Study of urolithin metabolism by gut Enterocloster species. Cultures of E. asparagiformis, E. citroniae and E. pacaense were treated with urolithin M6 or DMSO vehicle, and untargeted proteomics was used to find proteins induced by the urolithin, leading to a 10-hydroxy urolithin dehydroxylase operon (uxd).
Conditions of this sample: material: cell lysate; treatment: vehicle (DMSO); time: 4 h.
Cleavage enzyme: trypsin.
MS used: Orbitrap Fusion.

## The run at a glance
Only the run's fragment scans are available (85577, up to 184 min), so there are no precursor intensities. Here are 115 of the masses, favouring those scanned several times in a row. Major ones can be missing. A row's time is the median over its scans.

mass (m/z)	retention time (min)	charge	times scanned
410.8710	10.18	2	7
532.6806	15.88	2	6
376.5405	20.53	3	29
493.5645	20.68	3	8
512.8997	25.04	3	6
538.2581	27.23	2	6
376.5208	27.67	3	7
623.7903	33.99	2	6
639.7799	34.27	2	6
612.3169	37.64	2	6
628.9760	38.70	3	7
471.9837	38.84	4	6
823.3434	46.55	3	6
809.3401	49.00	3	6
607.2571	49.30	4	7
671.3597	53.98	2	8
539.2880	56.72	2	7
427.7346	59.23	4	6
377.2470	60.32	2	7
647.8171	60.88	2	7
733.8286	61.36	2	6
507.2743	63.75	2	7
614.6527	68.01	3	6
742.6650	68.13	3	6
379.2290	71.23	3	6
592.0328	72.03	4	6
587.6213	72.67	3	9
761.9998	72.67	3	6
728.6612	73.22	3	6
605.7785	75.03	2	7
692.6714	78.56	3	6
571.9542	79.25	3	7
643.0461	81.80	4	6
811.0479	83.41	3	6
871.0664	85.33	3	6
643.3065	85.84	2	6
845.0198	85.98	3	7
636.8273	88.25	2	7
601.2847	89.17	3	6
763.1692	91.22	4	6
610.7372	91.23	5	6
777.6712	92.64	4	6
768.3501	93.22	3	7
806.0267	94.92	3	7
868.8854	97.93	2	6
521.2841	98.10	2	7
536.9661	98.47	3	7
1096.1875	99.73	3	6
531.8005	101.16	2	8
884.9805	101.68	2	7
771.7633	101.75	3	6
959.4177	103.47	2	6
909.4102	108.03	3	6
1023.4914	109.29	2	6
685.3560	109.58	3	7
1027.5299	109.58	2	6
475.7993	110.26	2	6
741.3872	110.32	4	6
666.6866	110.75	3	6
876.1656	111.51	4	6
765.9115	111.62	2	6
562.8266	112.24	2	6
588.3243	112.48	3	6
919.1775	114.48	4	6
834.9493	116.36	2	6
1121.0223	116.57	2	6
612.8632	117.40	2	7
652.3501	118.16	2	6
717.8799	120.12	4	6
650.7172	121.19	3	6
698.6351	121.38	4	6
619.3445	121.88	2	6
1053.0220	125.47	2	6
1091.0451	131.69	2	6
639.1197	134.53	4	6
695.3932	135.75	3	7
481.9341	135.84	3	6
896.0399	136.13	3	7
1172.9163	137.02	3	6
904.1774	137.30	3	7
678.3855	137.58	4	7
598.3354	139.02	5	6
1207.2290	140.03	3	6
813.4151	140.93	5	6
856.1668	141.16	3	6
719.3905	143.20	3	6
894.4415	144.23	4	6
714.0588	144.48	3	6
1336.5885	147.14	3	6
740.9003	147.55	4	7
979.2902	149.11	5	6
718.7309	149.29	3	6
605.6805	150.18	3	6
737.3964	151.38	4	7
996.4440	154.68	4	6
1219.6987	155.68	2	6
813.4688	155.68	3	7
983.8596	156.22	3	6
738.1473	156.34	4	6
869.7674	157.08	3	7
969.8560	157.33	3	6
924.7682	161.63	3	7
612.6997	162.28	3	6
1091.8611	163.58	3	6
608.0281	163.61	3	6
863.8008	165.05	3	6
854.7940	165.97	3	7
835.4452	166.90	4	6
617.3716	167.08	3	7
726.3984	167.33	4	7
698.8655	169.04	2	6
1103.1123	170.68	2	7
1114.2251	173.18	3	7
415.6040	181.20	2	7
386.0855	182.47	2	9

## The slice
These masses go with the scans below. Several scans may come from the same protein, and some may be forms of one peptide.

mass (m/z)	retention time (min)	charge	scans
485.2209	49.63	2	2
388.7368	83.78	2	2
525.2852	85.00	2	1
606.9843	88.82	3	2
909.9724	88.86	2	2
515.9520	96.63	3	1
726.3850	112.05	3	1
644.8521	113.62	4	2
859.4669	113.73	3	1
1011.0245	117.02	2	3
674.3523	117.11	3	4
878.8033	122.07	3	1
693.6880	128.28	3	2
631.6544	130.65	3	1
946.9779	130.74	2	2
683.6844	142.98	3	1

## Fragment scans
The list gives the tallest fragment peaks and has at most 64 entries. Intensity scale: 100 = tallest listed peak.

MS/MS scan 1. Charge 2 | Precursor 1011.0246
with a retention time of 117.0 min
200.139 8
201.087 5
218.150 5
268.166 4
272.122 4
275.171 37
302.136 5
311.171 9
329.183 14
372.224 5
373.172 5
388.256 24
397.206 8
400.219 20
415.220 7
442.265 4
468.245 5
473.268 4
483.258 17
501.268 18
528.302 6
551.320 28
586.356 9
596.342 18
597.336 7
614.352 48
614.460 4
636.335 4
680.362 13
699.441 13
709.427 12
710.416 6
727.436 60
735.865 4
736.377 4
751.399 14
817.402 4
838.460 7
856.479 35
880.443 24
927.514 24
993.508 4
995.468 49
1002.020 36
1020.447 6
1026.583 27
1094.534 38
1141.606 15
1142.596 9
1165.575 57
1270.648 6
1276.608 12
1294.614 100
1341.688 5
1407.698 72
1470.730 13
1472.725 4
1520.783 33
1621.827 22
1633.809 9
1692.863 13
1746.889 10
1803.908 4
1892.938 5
Best candidate: KAEATLIEAVDEAEYLGAK (99%)
What each peak is:
mz,ion
1294.614,y12
1407.698,y13
727.436,b7
1165.575,y11
995.468,y9
614.352,b6
1094.534,y10
275.171,y3
1002.020,prec-H2O^2
856.479,b8
1520.783,y14
551.320,y5
1026.583,b10
927.514,b9
880.443,y8
388.256,y4
1621.827,y15
400.219,b4
501.268,b5
596.342,b6-H2O
483.258,b5-H2O
1141.606,b11
329.183,b3
751.399,y7
1692.863,y16
1470.730,b14
680.362,y6
699.441,a7
709.427,b7-H2O
1276.608,y12-H2O
1746.889,b16
586.356,a6
1633.809,b15
311.171,b3-H2O
200.139,b2
415.220,EATL internal
838.460,b8-H2O
1270.648,b12
710.416,b7-NH3
201.087,AE internal
1341.688,b13
1892.938,y18
218.150,y2
373.172,AEAT internal
302.136,EAT internal
372.224,a4
473.268,a5
272.122,AEA internal
1803.908,b17
735.865,b14^2
817.402,b15^2

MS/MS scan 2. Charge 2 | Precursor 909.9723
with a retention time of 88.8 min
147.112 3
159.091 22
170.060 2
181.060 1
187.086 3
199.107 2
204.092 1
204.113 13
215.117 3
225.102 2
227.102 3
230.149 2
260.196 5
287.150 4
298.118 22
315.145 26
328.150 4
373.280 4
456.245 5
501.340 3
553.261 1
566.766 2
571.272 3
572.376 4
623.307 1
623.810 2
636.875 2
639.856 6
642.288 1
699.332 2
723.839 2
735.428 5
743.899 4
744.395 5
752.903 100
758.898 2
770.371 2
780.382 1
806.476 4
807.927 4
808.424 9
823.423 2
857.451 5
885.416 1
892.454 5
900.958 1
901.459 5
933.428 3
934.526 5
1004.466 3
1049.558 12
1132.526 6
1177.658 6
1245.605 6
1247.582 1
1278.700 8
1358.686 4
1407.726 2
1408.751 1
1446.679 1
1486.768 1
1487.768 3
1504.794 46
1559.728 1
Best candidate: WQPETKDQAYAQLLK (99%)
What each peak is:
mz,ion
752.903,y13^2
1504.794,y13
315.145,b2
159.091,immonium W
298.118,b2-NH3
1049.558,y9
808.424,y14-NH3^2
1278.700,y11
639.856,y11^2
1177.658,y10
901.459,prec-NH3^2
744.395,y13-NH3^2
260.196,y2
934.526,y8
456.245,PETK internal
735.428,y6
743.899,y13-H2O^2
806.476,y7
572.376,y5
373.280,y3
328.150,PET internal
287.150,a2
807.927,y14-H2O^2
571.272,PETKD internal
147.112,y1
227.102,PE internal
501.340,y4
1487.768,y13-NH3
770.371,b6
1407.726,y12
230.149,TK internal
199.107,PE-CO internal
699.332,PETKDQ internal
723.839,b12^2
780.382,b13^2
642.288,b5
900.958,prec-H2O^2
1247.582,b10
885.416,b7
1446.679,b12
1486.768,y13-H2O
1559.728,b13

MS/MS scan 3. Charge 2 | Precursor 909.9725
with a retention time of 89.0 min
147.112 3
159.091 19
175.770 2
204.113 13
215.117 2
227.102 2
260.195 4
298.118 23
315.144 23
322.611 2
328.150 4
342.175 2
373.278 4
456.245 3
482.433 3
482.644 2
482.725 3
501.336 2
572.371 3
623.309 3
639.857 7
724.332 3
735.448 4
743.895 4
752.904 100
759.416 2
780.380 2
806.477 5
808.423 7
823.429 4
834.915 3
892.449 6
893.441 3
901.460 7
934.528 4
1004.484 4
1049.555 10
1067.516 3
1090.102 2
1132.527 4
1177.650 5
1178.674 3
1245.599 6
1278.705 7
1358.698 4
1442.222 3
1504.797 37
The same precursor as scan 2 and at about the same time. Shared peaks include that scan's y7, y8, y9, y10, y11, y11^2, y13 and y13^2.
Best candidate: WQPETKDQAYAQLLK (99%)
What each peak is:
mz,ion
752.904,y13^2
1504.797,y13
298.118,b2-NH3
315.144,b2
159.091,immonium W
1049.555,y9
808.423,y14-NH3^2
1278.705,y11
901.460,prec-NH3^2
639.857,y11^2
806.477,y7
1177.650,y10
743.895,y13-H2O^2
260.195,y2
328.150,PET internal
934.528,y8
735.448,y6
373.278,y3
456.245,PETK internal
147.112,y1
572.371,y5
227.102,PE internal
780.380,b13^2
501.336,y4

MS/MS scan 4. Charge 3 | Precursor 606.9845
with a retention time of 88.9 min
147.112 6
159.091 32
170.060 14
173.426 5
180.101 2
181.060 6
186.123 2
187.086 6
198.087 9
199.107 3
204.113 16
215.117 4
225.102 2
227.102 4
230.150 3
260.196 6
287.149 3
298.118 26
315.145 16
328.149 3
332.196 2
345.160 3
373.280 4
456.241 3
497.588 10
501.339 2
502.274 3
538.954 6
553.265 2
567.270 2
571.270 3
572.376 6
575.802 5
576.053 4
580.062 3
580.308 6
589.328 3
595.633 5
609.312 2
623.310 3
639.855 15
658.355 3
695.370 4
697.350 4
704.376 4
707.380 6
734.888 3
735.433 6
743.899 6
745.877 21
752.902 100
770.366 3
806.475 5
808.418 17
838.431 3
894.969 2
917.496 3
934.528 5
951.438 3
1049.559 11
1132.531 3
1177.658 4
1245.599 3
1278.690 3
The same neutral mass as scan 3, at another charge and at about the same time. The peaks in common include that scan's y5, y6, y7, y8, y9, y10, y11^2 and y13^2.
Best candidate: WQPETKDQAYAQLLK (99%)
What each peak is:
mz,ion
752.902,y13^2
159.091,immonium W
298.118,b2-NH3
808.418,y14-NH3^2
315.145,b2
639.855,y11^2
1049.559,y9
735.433,y6
260.196,y2
572.376,y5
743.899,y13-H2O^2
147.112,y1
806.475,y7
934.528,y8
1177.658,y10
227.102,PE internal
695.370,y12-H2O^2
373.280,y3
704.376,y12^2
571.270,PETKD internal
230.150,TK internal
502.274,y13^3
287.149,a2
328.149,PET internal
589.328,y10^2
456.241,PETK internal
199.107,PE-CO internal
501.339,y4

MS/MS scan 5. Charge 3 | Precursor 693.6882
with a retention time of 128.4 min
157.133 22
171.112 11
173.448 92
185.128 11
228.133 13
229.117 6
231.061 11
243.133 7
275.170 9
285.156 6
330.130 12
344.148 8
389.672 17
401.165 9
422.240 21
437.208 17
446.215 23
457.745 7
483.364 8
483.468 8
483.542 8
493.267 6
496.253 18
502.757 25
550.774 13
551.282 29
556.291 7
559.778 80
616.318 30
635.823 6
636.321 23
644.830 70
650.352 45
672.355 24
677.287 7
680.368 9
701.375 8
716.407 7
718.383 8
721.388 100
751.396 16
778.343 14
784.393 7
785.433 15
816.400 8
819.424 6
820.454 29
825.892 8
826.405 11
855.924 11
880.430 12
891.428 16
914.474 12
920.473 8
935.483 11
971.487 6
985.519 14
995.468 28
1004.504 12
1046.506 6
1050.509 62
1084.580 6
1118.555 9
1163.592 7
Best candidate: K(cm)AEATLIEAVDEAEYLGAK (35%)
What each peak is:
mz,ion
995.468,y9
672.355,b6
751.396,y7
785.433,b7
985.519,b9
914.474,b8
880.430,y8
680.368,y6
275.170,y3
457.745,b8^2
1084.580,b10
493.267,b9^2

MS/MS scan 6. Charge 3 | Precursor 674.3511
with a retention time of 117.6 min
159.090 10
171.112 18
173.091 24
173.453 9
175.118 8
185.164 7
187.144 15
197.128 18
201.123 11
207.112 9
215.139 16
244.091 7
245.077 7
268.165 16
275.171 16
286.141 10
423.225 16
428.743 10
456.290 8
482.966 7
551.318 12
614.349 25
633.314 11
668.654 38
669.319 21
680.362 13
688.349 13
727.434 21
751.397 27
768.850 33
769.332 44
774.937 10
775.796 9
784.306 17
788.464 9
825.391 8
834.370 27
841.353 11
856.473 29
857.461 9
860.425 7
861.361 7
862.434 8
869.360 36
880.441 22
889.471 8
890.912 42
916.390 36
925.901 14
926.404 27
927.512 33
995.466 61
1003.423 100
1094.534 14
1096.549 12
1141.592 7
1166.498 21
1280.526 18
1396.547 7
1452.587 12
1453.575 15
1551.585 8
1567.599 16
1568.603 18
Same neutral mass as scan 1, in a different charge state. Shared peaks include that scan's b9, y3, y5, y6, y7, y8, y9 and y10.
Best candidate: KAEATLIEAVDEAEYLGAK (99%)
What each peak is:
mz,ion
995.466,y9
927.512,b9
856.473,b8
751.397,y7
614.349,b6
880.441,y8
727.434,b7
275.171,y3
1094.534,y10
680.362,y6
551.318,y5
201.123,y2-NH3
428.743,b8^2
286.141,AVD internal
862.434,y8-H2O

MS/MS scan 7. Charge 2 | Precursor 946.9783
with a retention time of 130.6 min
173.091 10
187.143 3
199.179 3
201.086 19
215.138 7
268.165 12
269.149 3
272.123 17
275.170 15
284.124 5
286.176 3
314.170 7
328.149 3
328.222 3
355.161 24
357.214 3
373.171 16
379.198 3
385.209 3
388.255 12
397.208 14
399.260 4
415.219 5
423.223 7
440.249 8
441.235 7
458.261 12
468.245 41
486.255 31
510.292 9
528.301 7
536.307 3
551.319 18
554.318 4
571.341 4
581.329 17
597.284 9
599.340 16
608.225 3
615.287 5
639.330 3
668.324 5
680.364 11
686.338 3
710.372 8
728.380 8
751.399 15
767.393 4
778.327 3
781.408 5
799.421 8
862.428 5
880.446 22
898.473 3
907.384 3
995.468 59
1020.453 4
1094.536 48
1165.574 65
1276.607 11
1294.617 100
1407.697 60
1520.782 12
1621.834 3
Relative to scan 6, the neutral mass is about 128.09 Da lighter. Shared peaks include that scan's y3, y5, y6, y7, y8, y9 and y10. Moved by the same mass: that scan's b6 to 486.255 (b5 here), b7 to 599.340 (b6 here), b8 to 728.380 (b7 here), b9 to 799.421 (b8 here).
Best candidate: AEATLIEAVDEAEYLGAK (99%)
What each peak is:
mz,ion
1294.617,y12
1165.574,y11
1407.697,y13
995.468,y9
1094.536,y10
468.245,b5-H2O
486.255,b5
355.161,b4-H2O
880.446,y8
201.086,b2
551.319,y5
272.123,b3
581.329,b6-H2O
373.171,b4
599.340,b6
751.399,y7
275.170,y3
458.261,a5
1520.782,y14
268.165,ATL-H2O internal
388.255,y4
1276.607,y12-H2O
680.364,y6
173.091,a2
710.372,b7-H2O
728.380,b7
799.421,b8
314.170,IEA internal
215.138,TL internal
781.408,b8-H2O
415.219,EATL internal
862.428,y8-H2O
571.341,a6
399.260,ATLI internal
286.176,ATL internal
328.222,TLI internal
1621.834,y15
187.143,TL-CO internal

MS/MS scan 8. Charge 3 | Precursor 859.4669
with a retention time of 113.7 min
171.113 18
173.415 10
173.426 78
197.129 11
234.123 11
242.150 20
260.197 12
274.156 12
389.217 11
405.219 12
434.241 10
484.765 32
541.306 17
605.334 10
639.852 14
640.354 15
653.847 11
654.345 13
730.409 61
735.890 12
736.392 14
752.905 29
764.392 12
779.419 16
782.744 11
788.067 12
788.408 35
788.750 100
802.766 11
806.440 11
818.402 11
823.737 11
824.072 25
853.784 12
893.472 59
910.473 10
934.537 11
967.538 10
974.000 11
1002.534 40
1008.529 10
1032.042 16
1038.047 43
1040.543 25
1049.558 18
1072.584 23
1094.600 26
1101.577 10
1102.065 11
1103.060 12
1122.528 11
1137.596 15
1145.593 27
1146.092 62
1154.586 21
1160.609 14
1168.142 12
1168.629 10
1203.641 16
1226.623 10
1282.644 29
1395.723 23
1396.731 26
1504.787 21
Against scan 4, the neutral mass is about 757.45 Da heavier. Recurring here: that scan's y2, y8, y9, y11^2 and y13^2. Moved by the same mass: that scan's b2 to 1072.584 (b10 here).
Best candidate: GIAFLAGKWQPETKDQAYAQLLK (90%)
What each peak is:
mz,ion
1038.047,y18^2
1002.534,y17^2
752.905,y13^2
1094.600,y19^2
1072.584,b10
1504.787,y13
242.150,b3
1049.558,y9
171.113,b2
1203.641,y21^2
640.354,y11^2 iso1
639.852,y11^2
260.197,y2
1168.142,y20^2
853.784,prec-NH3^3
934.537,y8
389.217,b4
802.766,y21^3

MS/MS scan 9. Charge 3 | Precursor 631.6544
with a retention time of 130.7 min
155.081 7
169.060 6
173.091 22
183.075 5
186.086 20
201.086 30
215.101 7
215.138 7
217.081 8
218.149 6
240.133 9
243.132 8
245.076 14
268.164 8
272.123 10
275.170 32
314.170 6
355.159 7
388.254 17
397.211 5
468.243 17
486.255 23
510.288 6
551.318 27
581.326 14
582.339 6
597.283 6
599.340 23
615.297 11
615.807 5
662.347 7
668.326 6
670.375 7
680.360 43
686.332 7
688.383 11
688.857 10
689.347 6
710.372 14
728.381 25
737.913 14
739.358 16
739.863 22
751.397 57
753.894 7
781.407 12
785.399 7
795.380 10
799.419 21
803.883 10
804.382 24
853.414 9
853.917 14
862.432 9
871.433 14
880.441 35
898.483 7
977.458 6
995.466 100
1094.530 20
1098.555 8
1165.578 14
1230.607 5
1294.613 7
Same neutral mass as scan 7, at another charge and at about the same time. The peaks in common include scan 7's y5, y6, y7, y8, y9, y10, y11 and y12.
Best candidate: AEATLIEAVDEAEYLGAK (99%)
What each peak is:
mz,ion
995.466,y9
751.397,y7
680.360,y6
880.441,y8
275.170,y3
201.086,b2
551.318,y5
728.381,b7
599.340,b6
486.255,b5
173.091,a2
799.419,b8
1094.530,y10
388.254,y4
468.243,b5-H2O
581.326,b6-H2O
1165.578,y11
245.076,DE internal
710.372,b7-H2O
781.407,b8-H2O
272.123,b3
862.432,y8-H2O
217.081,DE-CO internal
243.132,IE internal
355.159,b4-H2O
215.101,VD internal
1294.613,y12
215.138,TL internal
898.483,b9
662.347,y6-H2O
977.458,y9-H2O
218.149,y2
314.170,IEA internal
183.075,b2-H2O

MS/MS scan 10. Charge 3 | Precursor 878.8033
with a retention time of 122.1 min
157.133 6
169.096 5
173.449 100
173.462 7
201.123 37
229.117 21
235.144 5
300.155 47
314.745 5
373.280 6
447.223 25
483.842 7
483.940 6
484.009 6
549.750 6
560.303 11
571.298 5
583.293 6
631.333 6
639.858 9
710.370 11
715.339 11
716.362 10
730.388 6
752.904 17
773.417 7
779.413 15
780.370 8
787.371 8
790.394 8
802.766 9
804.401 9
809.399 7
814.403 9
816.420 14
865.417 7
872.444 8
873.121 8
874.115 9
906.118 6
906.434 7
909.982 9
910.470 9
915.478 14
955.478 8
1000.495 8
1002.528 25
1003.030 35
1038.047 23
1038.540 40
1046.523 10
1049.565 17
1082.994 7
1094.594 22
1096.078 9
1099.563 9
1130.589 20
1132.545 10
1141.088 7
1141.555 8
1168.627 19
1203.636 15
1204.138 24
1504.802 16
Best candidate: unknown

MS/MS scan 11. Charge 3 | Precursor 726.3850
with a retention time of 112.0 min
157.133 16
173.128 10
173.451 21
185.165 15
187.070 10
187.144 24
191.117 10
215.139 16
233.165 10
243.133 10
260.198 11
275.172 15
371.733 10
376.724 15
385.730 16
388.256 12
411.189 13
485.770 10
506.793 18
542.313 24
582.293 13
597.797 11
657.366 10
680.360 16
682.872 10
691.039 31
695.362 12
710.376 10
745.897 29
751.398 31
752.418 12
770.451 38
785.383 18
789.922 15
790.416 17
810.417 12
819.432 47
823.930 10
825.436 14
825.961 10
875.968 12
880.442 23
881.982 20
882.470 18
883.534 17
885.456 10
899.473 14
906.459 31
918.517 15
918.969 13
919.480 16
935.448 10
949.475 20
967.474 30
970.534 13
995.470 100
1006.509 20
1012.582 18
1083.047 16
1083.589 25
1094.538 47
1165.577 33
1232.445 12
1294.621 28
Relative to scan 1, this peptide measures about 156.10 Da heavier. Shared peaks include scan 1's y4, y6, y7, y8, y9, y10, y11 and y12. Shifted by that mass: scan 1's b5 to 657.366 (b6 here), b6 to 770.451 (b7 here), b7 to 883.534 (b8 here), b8 to 1012.582 (b9 here).
Best candidate: RKAEATLIEAVDEAEYLGAK (99%)
What each peak is:
mz,ion
995.470,y9
1094.538,y10
770.451,b7
1165.577,y11
751.398,y7
1294.621,y12
542.313,b10^2
880.442,y8
1012.582,b9
506.793,b9^2
883.534,b8
385.730,b7^2
680.360,y6
376.724,b7-H2O^2
275.172,y3
388.256,y4
657.366,b6

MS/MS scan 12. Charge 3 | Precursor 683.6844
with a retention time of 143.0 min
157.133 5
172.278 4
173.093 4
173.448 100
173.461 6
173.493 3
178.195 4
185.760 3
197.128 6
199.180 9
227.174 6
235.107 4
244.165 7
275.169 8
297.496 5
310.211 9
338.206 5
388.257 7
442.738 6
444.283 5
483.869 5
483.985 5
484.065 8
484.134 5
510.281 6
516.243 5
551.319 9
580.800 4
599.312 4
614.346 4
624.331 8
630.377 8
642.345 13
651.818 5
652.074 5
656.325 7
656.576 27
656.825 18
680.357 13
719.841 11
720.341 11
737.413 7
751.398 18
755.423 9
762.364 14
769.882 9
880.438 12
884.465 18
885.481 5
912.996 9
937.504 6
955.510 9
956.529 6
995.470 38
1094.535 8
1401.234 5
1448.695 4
Against scan 1, this peptide measures about 28.00 Da heavier. Recurring here: scan 1's y3, y4, y5, y6, y7, y8, y9 and y10. Moved by the same mass: that scan's b6 to 642.345, b7 to 755.423, b8 to 884.465, b9 to 955.510.
Best candidate: (fo)-KAEATLIEAVDEAEYLGAK (70%); or KAEAT(fo)LIEAVDEAEYLGAK (10%)
The doubt is over which residue is modified.
What each peak is (first sequence):
mz,ion
995.470,y9
751.398,y7
884.465,b8
680.357,y6
642.345,b6
880.438,y8
755.423,b7
551.319,y5
955.510,b9
624.331,b6-H2O
275.169,y3
1094.535,y10
388.257,y4
737.413,b7-H2O
442.738,b8^2
937.504,b9-H2O
614.346,a6

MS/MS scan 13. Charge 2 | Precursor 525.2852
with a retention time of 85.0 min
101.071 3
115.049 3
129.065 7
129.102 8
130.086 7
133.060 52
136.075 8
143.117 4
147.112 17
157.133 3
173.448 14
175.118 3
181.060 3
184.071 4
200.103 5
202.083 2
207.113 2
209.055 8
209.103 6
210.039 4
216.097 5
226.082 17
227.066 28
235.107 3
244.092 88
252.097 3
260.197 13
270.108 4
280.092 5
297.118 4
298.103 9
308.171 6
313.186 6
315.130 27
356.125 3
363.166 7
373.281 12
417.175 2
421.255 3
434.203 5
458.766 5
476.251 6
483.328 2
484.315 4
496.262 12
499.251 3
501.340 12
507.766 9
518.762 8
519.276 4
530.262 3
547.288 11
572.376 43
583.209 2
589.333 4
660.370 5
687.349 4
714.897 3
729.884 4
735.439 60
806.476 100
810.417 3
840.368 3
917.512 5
Relative to scan 2, the neutral mass is about 769.37 Da lighter. The peaks in common include scan 2's y1, y2, y3, y4, y5, y6 and y7.
Best candidate: DQAYAQLLK (99%)
What each peak is:
mz,ion
806.476,y7
244.092,b2
735.439,y6
572.376,y5
227.066,b2-NH3
315.130,b3
147.112,y1
226.082,b2-H2O
260.197,y2
373.281,y3
501.340,y4
298.103,b3-NH3
136.075,immonium Y
129.102,y1-H2O
363.166,QAY internal
130.086,y1-NH3
476.251,YAQL internal
313.186,AQL internal
200.103,QA internal
216.097,a2
917.512,y8-NH3
434.203,QAYA internal
484.315,y4-NH3
297.118,b3-H2O
235.107,AY internal
101.071,immonium Q
207.113,AY-CO internal
483.328,y4-H2O

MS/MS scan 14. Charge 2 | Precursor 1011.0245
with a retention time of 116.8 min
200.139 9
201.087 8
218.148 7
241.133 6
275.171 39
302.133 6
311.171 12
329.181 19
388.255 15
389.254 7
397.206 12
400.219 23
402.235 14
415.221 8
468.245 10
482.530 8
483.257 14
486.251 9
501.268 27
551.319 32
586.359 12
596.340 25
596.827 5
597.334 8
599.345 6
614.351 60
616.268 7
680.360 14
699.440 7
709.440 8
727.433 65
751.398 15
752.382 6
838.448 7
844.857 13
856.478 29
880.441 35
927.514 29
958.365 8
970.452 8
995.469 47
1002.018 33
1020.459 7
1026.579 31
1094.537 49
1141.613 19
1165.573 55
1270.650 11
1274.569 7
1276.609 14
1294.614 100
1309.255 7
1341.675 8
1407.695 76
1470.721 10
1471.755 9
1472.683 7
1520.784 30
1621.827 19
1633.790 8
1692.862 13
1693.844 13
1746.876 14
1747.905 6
Same precursor as scan 1 and at about the same time. The peaks in common include scan 1's y9, y10, y11, y12, y13, y14, y15 and y16.
Best candidate: KAEATLIEAVDEAEYLGAK (99%)
What each peak is:
mz,ion
1294.614,y12
1407.695,y13
727.433,b7
614.351,b6
1165.573,y11
1094.537,y10
995.469,y9
275.171,y3
880.441,y8
1002.018,prec-H2O^2
551.319,y5
1026.579,b10
1520.784,y14
927.514,b9
856.478,b8
501.268,b5
596.340,b6-H2O
400.219,b4
1141.613,b11
1621.827,y15
329.181,b3
388.255,y4
751.398,y7
1276.609,y12-H2O
1746.876,b16
483.257,b5-H2O
680.360,y6
1692.862,y16
586.359,a6
311.171,b3-H2O
1270.650,b12
1470.721,b14
200.139,b2
1341.675,b13
415.221,EATL internal
1633.790,b15
201.087,AE internal
218.148,y2
699.440,a7
752.382,y14-NH3^2
302.133,EAT internal

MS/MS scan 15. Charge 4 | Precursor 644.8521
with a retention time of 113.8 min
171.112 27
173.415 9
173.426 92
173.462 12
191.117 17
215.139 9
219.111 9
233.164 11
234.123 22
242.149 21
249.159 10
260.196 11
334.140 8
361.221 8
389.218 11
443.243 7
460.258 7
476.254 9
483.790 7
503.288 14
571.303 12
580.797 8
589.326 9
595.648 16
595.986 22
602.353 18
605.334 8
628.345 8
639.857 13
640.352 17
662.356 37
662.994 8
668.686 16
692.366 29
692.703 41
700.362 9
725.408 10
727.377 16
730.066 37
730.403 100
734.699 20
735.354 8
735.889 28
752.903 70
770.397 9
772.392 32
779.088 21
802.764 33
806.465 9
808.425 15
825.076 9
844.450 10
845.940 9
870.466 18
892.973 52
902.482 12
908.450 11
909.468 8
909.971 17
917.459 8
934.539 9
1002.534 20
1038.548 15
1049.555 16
The same neutral mass as scan 8, in a different charge state and at about the same time. Shared peaks include scan 8's b4, y2, y8, y9, y11^2, y13^2, y17^2 and y21^3.
Best candidate: GIAFLAGKWQPETKDQAYAQLLK (99%)
What each peak is:
mz,ion
752.903,y13^2
692.703,b19^3
730.066,y19^3
802.764,y21^3
692.366,y18^3
171.112,b2
779.088,y20^3
242.149,b3
1002.534,y17^2
640.352,prec-H2O^4
909.971,y15^2
1049.555,y9
668.686,y17^3
808.425,y14-NH3^2
1038.548,b19^2
639.857,y11^2
389.218,b4
260.196,y2
700.362,b13^2
934.539,y8
589.326,y10^2
806.465,y7
361.221,a4

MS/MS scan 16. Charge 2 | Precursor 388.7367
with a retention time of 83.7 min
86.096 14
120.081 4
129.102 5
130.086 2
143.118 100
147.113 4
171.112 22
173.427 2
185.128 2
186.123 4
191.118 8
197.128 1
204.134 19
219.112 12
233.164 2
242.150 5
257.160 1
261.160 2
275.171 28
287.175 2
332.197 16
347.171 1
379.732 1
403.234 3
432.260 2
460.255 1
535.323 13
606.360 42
Best candidate: GIAFLAGK (85%)
What each peak is:
mz,ion
143.118,a2
606.360,y6
275.171,y3
171.112,b2
204.134,y2
332.197,IAF internal
86.096,immonium L/I
535.323,y5
219.112,AF internal
191.118,AF-CO internal
242.150,b3
129.102,y1-H2O
147.113,y1
120.081,immonium F
186.123,y2-H2O
403.234,AFLA internal
261.160,FL internal
233.164,FL-CO internal
130.086,y1-NH3
185.128,IA internal
379.732,prec-H2O^2
257.160,y3-H2O

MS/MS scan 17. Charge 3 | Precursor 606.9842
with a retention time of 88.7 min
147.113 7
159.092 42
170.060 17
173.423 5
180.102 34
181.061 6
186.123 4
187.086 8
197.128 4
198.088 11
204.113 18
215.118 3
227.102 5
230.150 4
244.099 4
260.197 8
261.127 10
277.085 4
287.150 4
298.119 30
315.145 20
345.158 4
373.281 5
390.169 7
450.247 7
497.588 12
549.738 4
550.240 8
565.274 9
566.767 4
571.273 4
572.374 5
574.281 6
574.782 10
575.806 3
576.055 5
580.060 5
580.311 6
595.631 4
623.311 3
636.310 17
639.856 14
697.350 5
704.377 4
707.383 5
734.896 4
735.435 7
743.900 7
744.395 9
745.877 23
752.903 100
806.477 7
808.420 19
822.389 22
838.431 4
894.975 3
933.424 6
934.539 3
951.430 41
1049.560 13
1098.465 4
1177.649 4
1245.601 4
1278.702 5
The same neutral mass as scan 3, at another charge and at about the same time. The peaks in common include scan 3's y6, y7, y8, y9, y10, y11, y11^2 and y13^2.
Best candidate: WQPETKDQAYAQLLK (99%)
What each peak is:
mz,ion
752.903,y13^2
159.092,immonium W
298.119,b2-NH3
315.145,b2
808.420,y14-NH3^2
639.856,y11^2
1049.560,y9
744.395,y13-NH3^2
260.197,y2
806.477,y7
743.900,y13-H2O^2
147.113,y1
735.435,y6
373.281,y3
1278.702,y11
572.374,y5
227.102,PE internal
230.150,TK internal
571.273,PETKD internal
1177.649,y10
704.377,y12^2
287.150,a2
934.539,y8
Likely co-fragmented peptide: IM(ox)EWADQFR/2 at m/z 606.28, with b2 261.127, b3 390.169, y3 450.247, y4 565.274, y5 636.310, y6 822.389, y7 951.430, y8 1098.465

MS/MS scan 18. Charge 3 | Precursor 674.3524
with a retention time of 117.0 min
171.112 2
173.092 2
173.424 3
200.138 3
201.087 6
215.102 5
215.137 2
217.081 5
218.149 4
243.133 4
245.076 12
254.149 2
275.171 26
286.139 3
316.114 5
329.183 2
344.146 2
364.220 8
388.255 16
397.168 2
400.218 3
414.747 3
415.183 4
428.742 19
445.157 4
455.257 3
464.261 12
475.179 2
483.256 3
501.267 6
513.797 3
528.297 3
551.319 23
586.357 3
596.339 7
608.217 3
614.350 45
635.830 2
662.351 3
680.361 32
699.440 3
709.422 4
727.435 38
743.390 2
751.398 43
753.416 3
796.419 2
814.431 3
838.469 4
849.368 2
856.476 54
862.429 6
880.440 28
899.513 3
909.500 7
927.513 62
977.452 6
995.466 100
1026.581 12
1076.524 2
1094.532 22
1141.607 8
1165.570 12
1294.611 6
Same neutral mass as scan 1, at another charge and at about the same time. The peaks in common include that scan's y5, y6, y7, y8, y9, y10, y11 and y12.
Best candidate: KAEATLIEAVDEAEYLGAK (99%)
What each peak is:
mz,ion
995.466,y9
927.513,b9
856.476,b8
614.350,b6
751.398,y7
727.435,b7
680.361,y6
880.440,y8
275.171,y3
551.319,y5
1094.532,y10
428.742,b8^2
388.255,y4
1026.581,b10
245.076,DE internal
464.261,b9^2
1165.570,y11
1141.607,b11
364.220,b7^2
909.500,b9-H2O
596.339,b6-H2O
201.087,AE internal
977.452,y9-H2O
501.267,b5
862.429,y8-H2O
1294.611,y12
215.102,VD internal
316.114,DEA internal
217.081,DE-CO internal
243.133,IE internal
709.422,b7-H2O
838.469,b8-H2O
445.157,DEAE internal
218.149,y2
415.183,EAVD internal
662.351,y6-H2O
400.218,b4
513.797,b10^2
483.256,b5-H2O
586.357,a6
286.139,AVD internal
899.513,a9
455.257,b9-H2O^2
200.138,b2
699.440,a7
344.146,VDE internal
171.112,AV internal
1076.524,y10-H2O
329.183,b3
173.092,AT internal
215.137,TL internal
635.830,b12^2

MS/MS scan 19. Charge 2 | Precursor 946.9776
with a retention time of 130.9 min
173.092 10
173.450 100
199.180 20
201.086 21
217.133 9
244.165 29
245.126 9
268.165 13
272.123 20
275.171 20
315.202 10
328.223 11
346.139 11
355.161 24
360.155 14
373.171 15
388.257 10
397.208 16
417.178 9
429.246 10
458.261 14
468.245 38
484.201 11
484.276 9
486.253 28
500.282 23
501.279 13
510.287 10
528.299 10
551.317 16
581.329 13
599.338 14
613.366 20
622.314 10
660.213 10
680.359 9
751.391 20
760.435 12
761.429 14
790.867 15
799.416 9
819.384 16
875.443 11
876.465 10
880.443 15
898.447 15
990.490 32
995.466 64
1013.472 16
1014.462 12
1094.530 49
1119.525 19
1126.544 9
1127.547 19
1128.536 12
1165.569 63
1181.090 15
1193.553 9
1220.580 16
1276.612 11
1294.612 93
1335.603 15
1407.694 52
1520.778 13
The same neutral mass as scan 9, at another charge and at about the same time. Shared peaks include scan 9's y5, y6, y7, y8, y9, y10, y11 and y12.
Best candidate: AEATLIEAVDEAEYLGAK (99%)
What each peak is:
mz,ion
1294.612,y12
995.466,y9
1165.569,y11
1407.694,y13
1094.530,y10
468.245,b5-H2O
486.253,b5
355.161,b4-H2O
201.086,b2
275.171,y3
751.391,y7
272.123,b3
551.317,y5
373.171,b4
880.443,y8
458.261,a5
599.338,b6
581.329,b6-H2O
1520.778,y14
1276.612,y12-H2O
328.223,TLI internal
173.092,a2
388.257,y4
799.416,b8
680.359,y6

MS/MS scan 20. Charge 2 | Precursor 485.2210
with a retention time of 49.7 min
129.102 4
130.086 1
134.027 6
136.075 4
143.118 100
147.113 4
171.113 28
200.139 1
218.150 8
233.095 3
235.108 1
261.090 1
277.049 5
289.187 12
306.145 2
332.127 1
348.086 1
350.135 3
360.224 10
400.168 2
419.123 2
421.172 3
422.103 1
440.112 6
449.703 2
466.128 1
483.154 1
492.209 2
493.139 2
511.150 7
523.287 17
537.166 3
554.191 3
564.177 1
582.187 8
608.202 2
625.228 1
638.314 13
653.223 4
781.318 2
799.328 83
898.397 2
Best candidate: AVC[+58.0055]DYAAAK (90%)
What each peak is:
mz,ion
143.118,a2
799.328,y7
171.113,b2
523.287,y5
638.314,y6
289.187,y3
360.224,y4
218.150,y2
511.150,C[+58.0055]DYA internal
440.112,C[+58.0055]DY internal
277.049,C[+58.0055]D internal
129.102,y1-H2O
136.075,immonium Y
147.113,y1
421.172,DYAA internal
233.095,VC[+58.0055]-CO internal
350.135,DYA internal
306.145,YAA internal
898.397,y8
781.318,y7-H2O
449.703,y8^2
400.168,y7^2
235.108,YA internal
130.086,y1-NH3
332.127,b3
200.139,y2-H2O
261.090,VC[+58.0055] internal

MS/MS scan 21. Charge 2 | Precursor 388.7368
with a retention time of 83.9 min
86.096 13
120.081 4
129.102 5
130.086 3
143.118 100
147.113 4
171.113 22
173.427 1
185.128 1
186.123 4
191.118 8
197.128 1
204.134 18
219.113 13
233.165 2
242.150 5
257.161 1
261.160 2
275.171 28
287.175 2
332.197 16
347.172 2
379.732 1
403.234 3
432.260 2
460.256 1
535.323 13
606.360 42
Same precursor as scan 16 and at about the same time. The peaks in common include scan 16's b2, b3, y1, y2, y3, y5 and y6.
Best candidate: GIAFLAGK (80%)
What each peak is:
mz,ion
143.118,a2
606.360,y6
275.171,y3
171.113,b2
204.134,y2
332.197,IAF internal
86.096,immonium L/I
219.113,AF internal
535.323,y5
191.118,AF-CO internal
242.150,b3
129.102,y1-H2O
147.113,y1
120.081,immonium F
186.123,y2-H2O
403.234,AFLA internal
130.086,y1-NH3
261.160,FL internal
233.165,FL-CO internal
379.732,prec-H2O^2
185.128,IA internal
257.161,y3-H2O

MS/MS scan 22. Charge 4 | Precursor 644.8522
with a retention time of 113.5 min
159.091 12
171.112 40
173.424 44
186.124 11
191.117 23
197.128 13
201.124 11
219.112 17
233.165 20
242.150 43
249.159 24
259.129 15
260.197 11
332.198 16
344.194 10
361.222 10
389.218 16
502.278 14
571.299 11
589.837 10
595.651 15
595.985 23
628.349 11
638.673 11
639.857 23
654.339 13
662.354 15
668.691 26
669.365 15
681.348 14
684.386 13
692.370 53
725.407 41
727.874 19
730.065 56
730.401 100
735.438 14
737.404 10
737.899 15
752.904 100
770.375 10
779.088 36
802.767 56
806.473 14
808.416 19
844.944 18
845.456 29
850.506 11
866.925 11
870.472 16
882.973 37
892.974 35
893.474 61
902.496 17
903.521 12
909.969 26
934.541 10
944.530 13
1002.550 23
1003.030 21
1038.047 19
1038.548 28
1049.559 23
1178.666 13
Same precursor as scan 15 and at about the same time. The peaks in common include scan 15's y13^2, y15^2, y17^2, y17^3, y18^3, y19^3, y20^3 and y21^3.
Best candidate: GIAFLAGKWQPETKDQAYAQLLK (99%)
What each peak is:
mz,ion
730.401,y19^3 iso1
752.904,y13^2
802.767,y21^3
730.065,y19^3
692.370,y18^3
242.150,b3
171.112,b2
779.088,y20^3
1038.548,b19^2
909.969,y15^2
668.691,y17^3
1002.550,y17^2
191.117,AF-CO internal
639.857,y11^2
1049.559,y9
1003.030,b18^2
808.416,y14-NH3^2
1038.047,y18^2
219.112,AF internal
389.218,b4
332.198,IAF internal
806.473,y7
735.438,y6
502.278,y13^3
944.530,b9
159.091,immonium W
186.124,GK internal
260.197,y2
934.541,y8
361.222,a4

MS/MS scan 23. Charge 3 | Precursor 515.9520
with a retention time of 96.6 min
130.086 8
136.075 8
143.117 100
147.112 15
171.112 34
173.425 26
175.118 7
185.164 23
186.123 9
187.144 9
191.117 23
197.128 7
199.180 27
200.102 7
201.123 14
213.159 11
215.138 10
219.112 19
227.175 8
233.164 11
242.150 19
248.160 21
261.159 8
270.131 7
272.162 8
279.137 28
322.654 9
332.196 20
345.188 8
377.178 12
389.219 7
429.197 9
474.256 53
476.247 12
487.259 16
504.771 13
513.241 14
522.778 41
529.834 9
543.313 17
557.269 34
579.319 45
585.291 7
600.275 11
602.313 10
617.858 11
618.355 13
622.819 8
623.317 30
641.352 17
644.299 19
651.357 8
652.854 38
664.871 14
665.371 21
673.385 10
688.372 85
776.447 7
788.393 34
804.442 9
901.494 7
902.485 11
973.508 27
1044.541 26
Relative to scan 16, this peptide measures about 769.38 Da heavier. Shared peaks include scan 16's b2, b3 and y1. Moved by the same mass: that scan's y2 to 973.508 (y8 here), y3 to 1044.541 (y9 here).
Best candidate: GIAFLAGKWQPETK (99%)
What each peak is:
mz,ion
143.117,a2
688.372,y12^2
474.256,y4
579.319,y10^2
522.778,y9^2
652.854,y11^2
171.112,b2
788.393,y6
973.508,y8
1044.541,y9
191.117,AF-CO internal
248.160,y2
332.196,IAF internal
219.112,AF internal
242.150,b3
487.259,y8^2
147.112,y1
233.164,FL-CO internal
602.313,y5
186.123,GK internal
261.159,FL internal
130.086,y1-NH3
585.291,y5-NH3
389.219,b4

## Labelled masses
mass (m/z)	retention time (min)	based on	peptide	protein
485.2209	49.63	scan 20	AVC[+58.0055]DYAAAK	Sugar phosphate isomerase/epimerase (A0A3E2VS48)
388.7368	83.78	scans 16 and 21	GIAFLAGK	Sugar phosphate isomerase/epimerase (A0A3E2VS48)
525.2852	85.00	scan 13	DQAYAQLLK	Sugar phosphate isomerase/epimerase (A0A3E2VS48)
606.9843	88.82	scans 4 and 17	WQPETKDQAYAQLLK	Sugar phosphate isomerase/epimerase (A0A3E2VS48)
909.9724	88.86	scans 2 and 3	WQPETKDQAYAQLLK	Sugar phosphate isomerase/epimerase (A0A3E2VS48)
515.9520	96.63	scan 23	GIAFLAGKWQPETK	Sugar phosphate isomerase/epimerase (A0A3E2VS48)
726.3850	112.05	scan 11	RKAEATLIEAVDEAEYLGAK	Sugar phosphate isomerase/epimerase (A0A3E2VS48)
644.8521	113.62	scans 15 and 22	GIAFLAGKWQPETKDQAYAQLLK	Sugar phosphate isomerase/epimerase (A0A3E2VS48)
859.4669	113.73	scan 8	GIAFLAGKWQPETKDQAYAQLLK	Sugar phosphate isomerase/epimerase (A0A3E2VS48)
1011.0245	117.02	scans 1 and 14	KAEATLIEAVDEAEYLGAK	Sugar phosphate isomerase/epimerase (A0A3E2VS48)
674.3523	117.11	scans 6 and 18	KAEATLIEAVDEAEYLGAK	Sugar phosphate isomerase/epimerase (A0A3E2VS48)
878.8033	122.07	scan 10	unknown	-
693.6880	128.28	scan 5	K(cm)AEATLIEAVDEAEYLGAK (only a guess)	Sugar phosphate isomerase/epimerase (A0A3E2VS48), if the peptide is right
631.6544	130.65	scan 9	AEATLIEAVDEAEYLGAK	Sugar phosphate isomerase/epimerase (A0A3E2VS48)
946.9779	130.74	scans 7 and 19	AEATLIEAVDEAEYLGAK	Sugar phosphate isomerase/epimerase (A0A3E2VS48)
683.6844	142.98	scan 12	(fo)-KAEATLIEAVDEAEYLGAK (uncertain)	Sugar phosphate isomerase/epimerase (A0A3E2VS48), if the peptide is right

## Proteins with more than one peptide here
- Scans 1, 2, 3, 4, 6, 7, 8, 9, 11, 13, 14, 15, 16, 17, 18, 19, 20, 22 and 23: 9 peptides of Sugar phosphate isomerase/epimerase (ABID13_002833, A0A3E2VS48, Enterocloster citroniae). These scans cover residues 87-129 and 133-141 of its 298 residues. Scans 5, 12 and 21 may belong here too.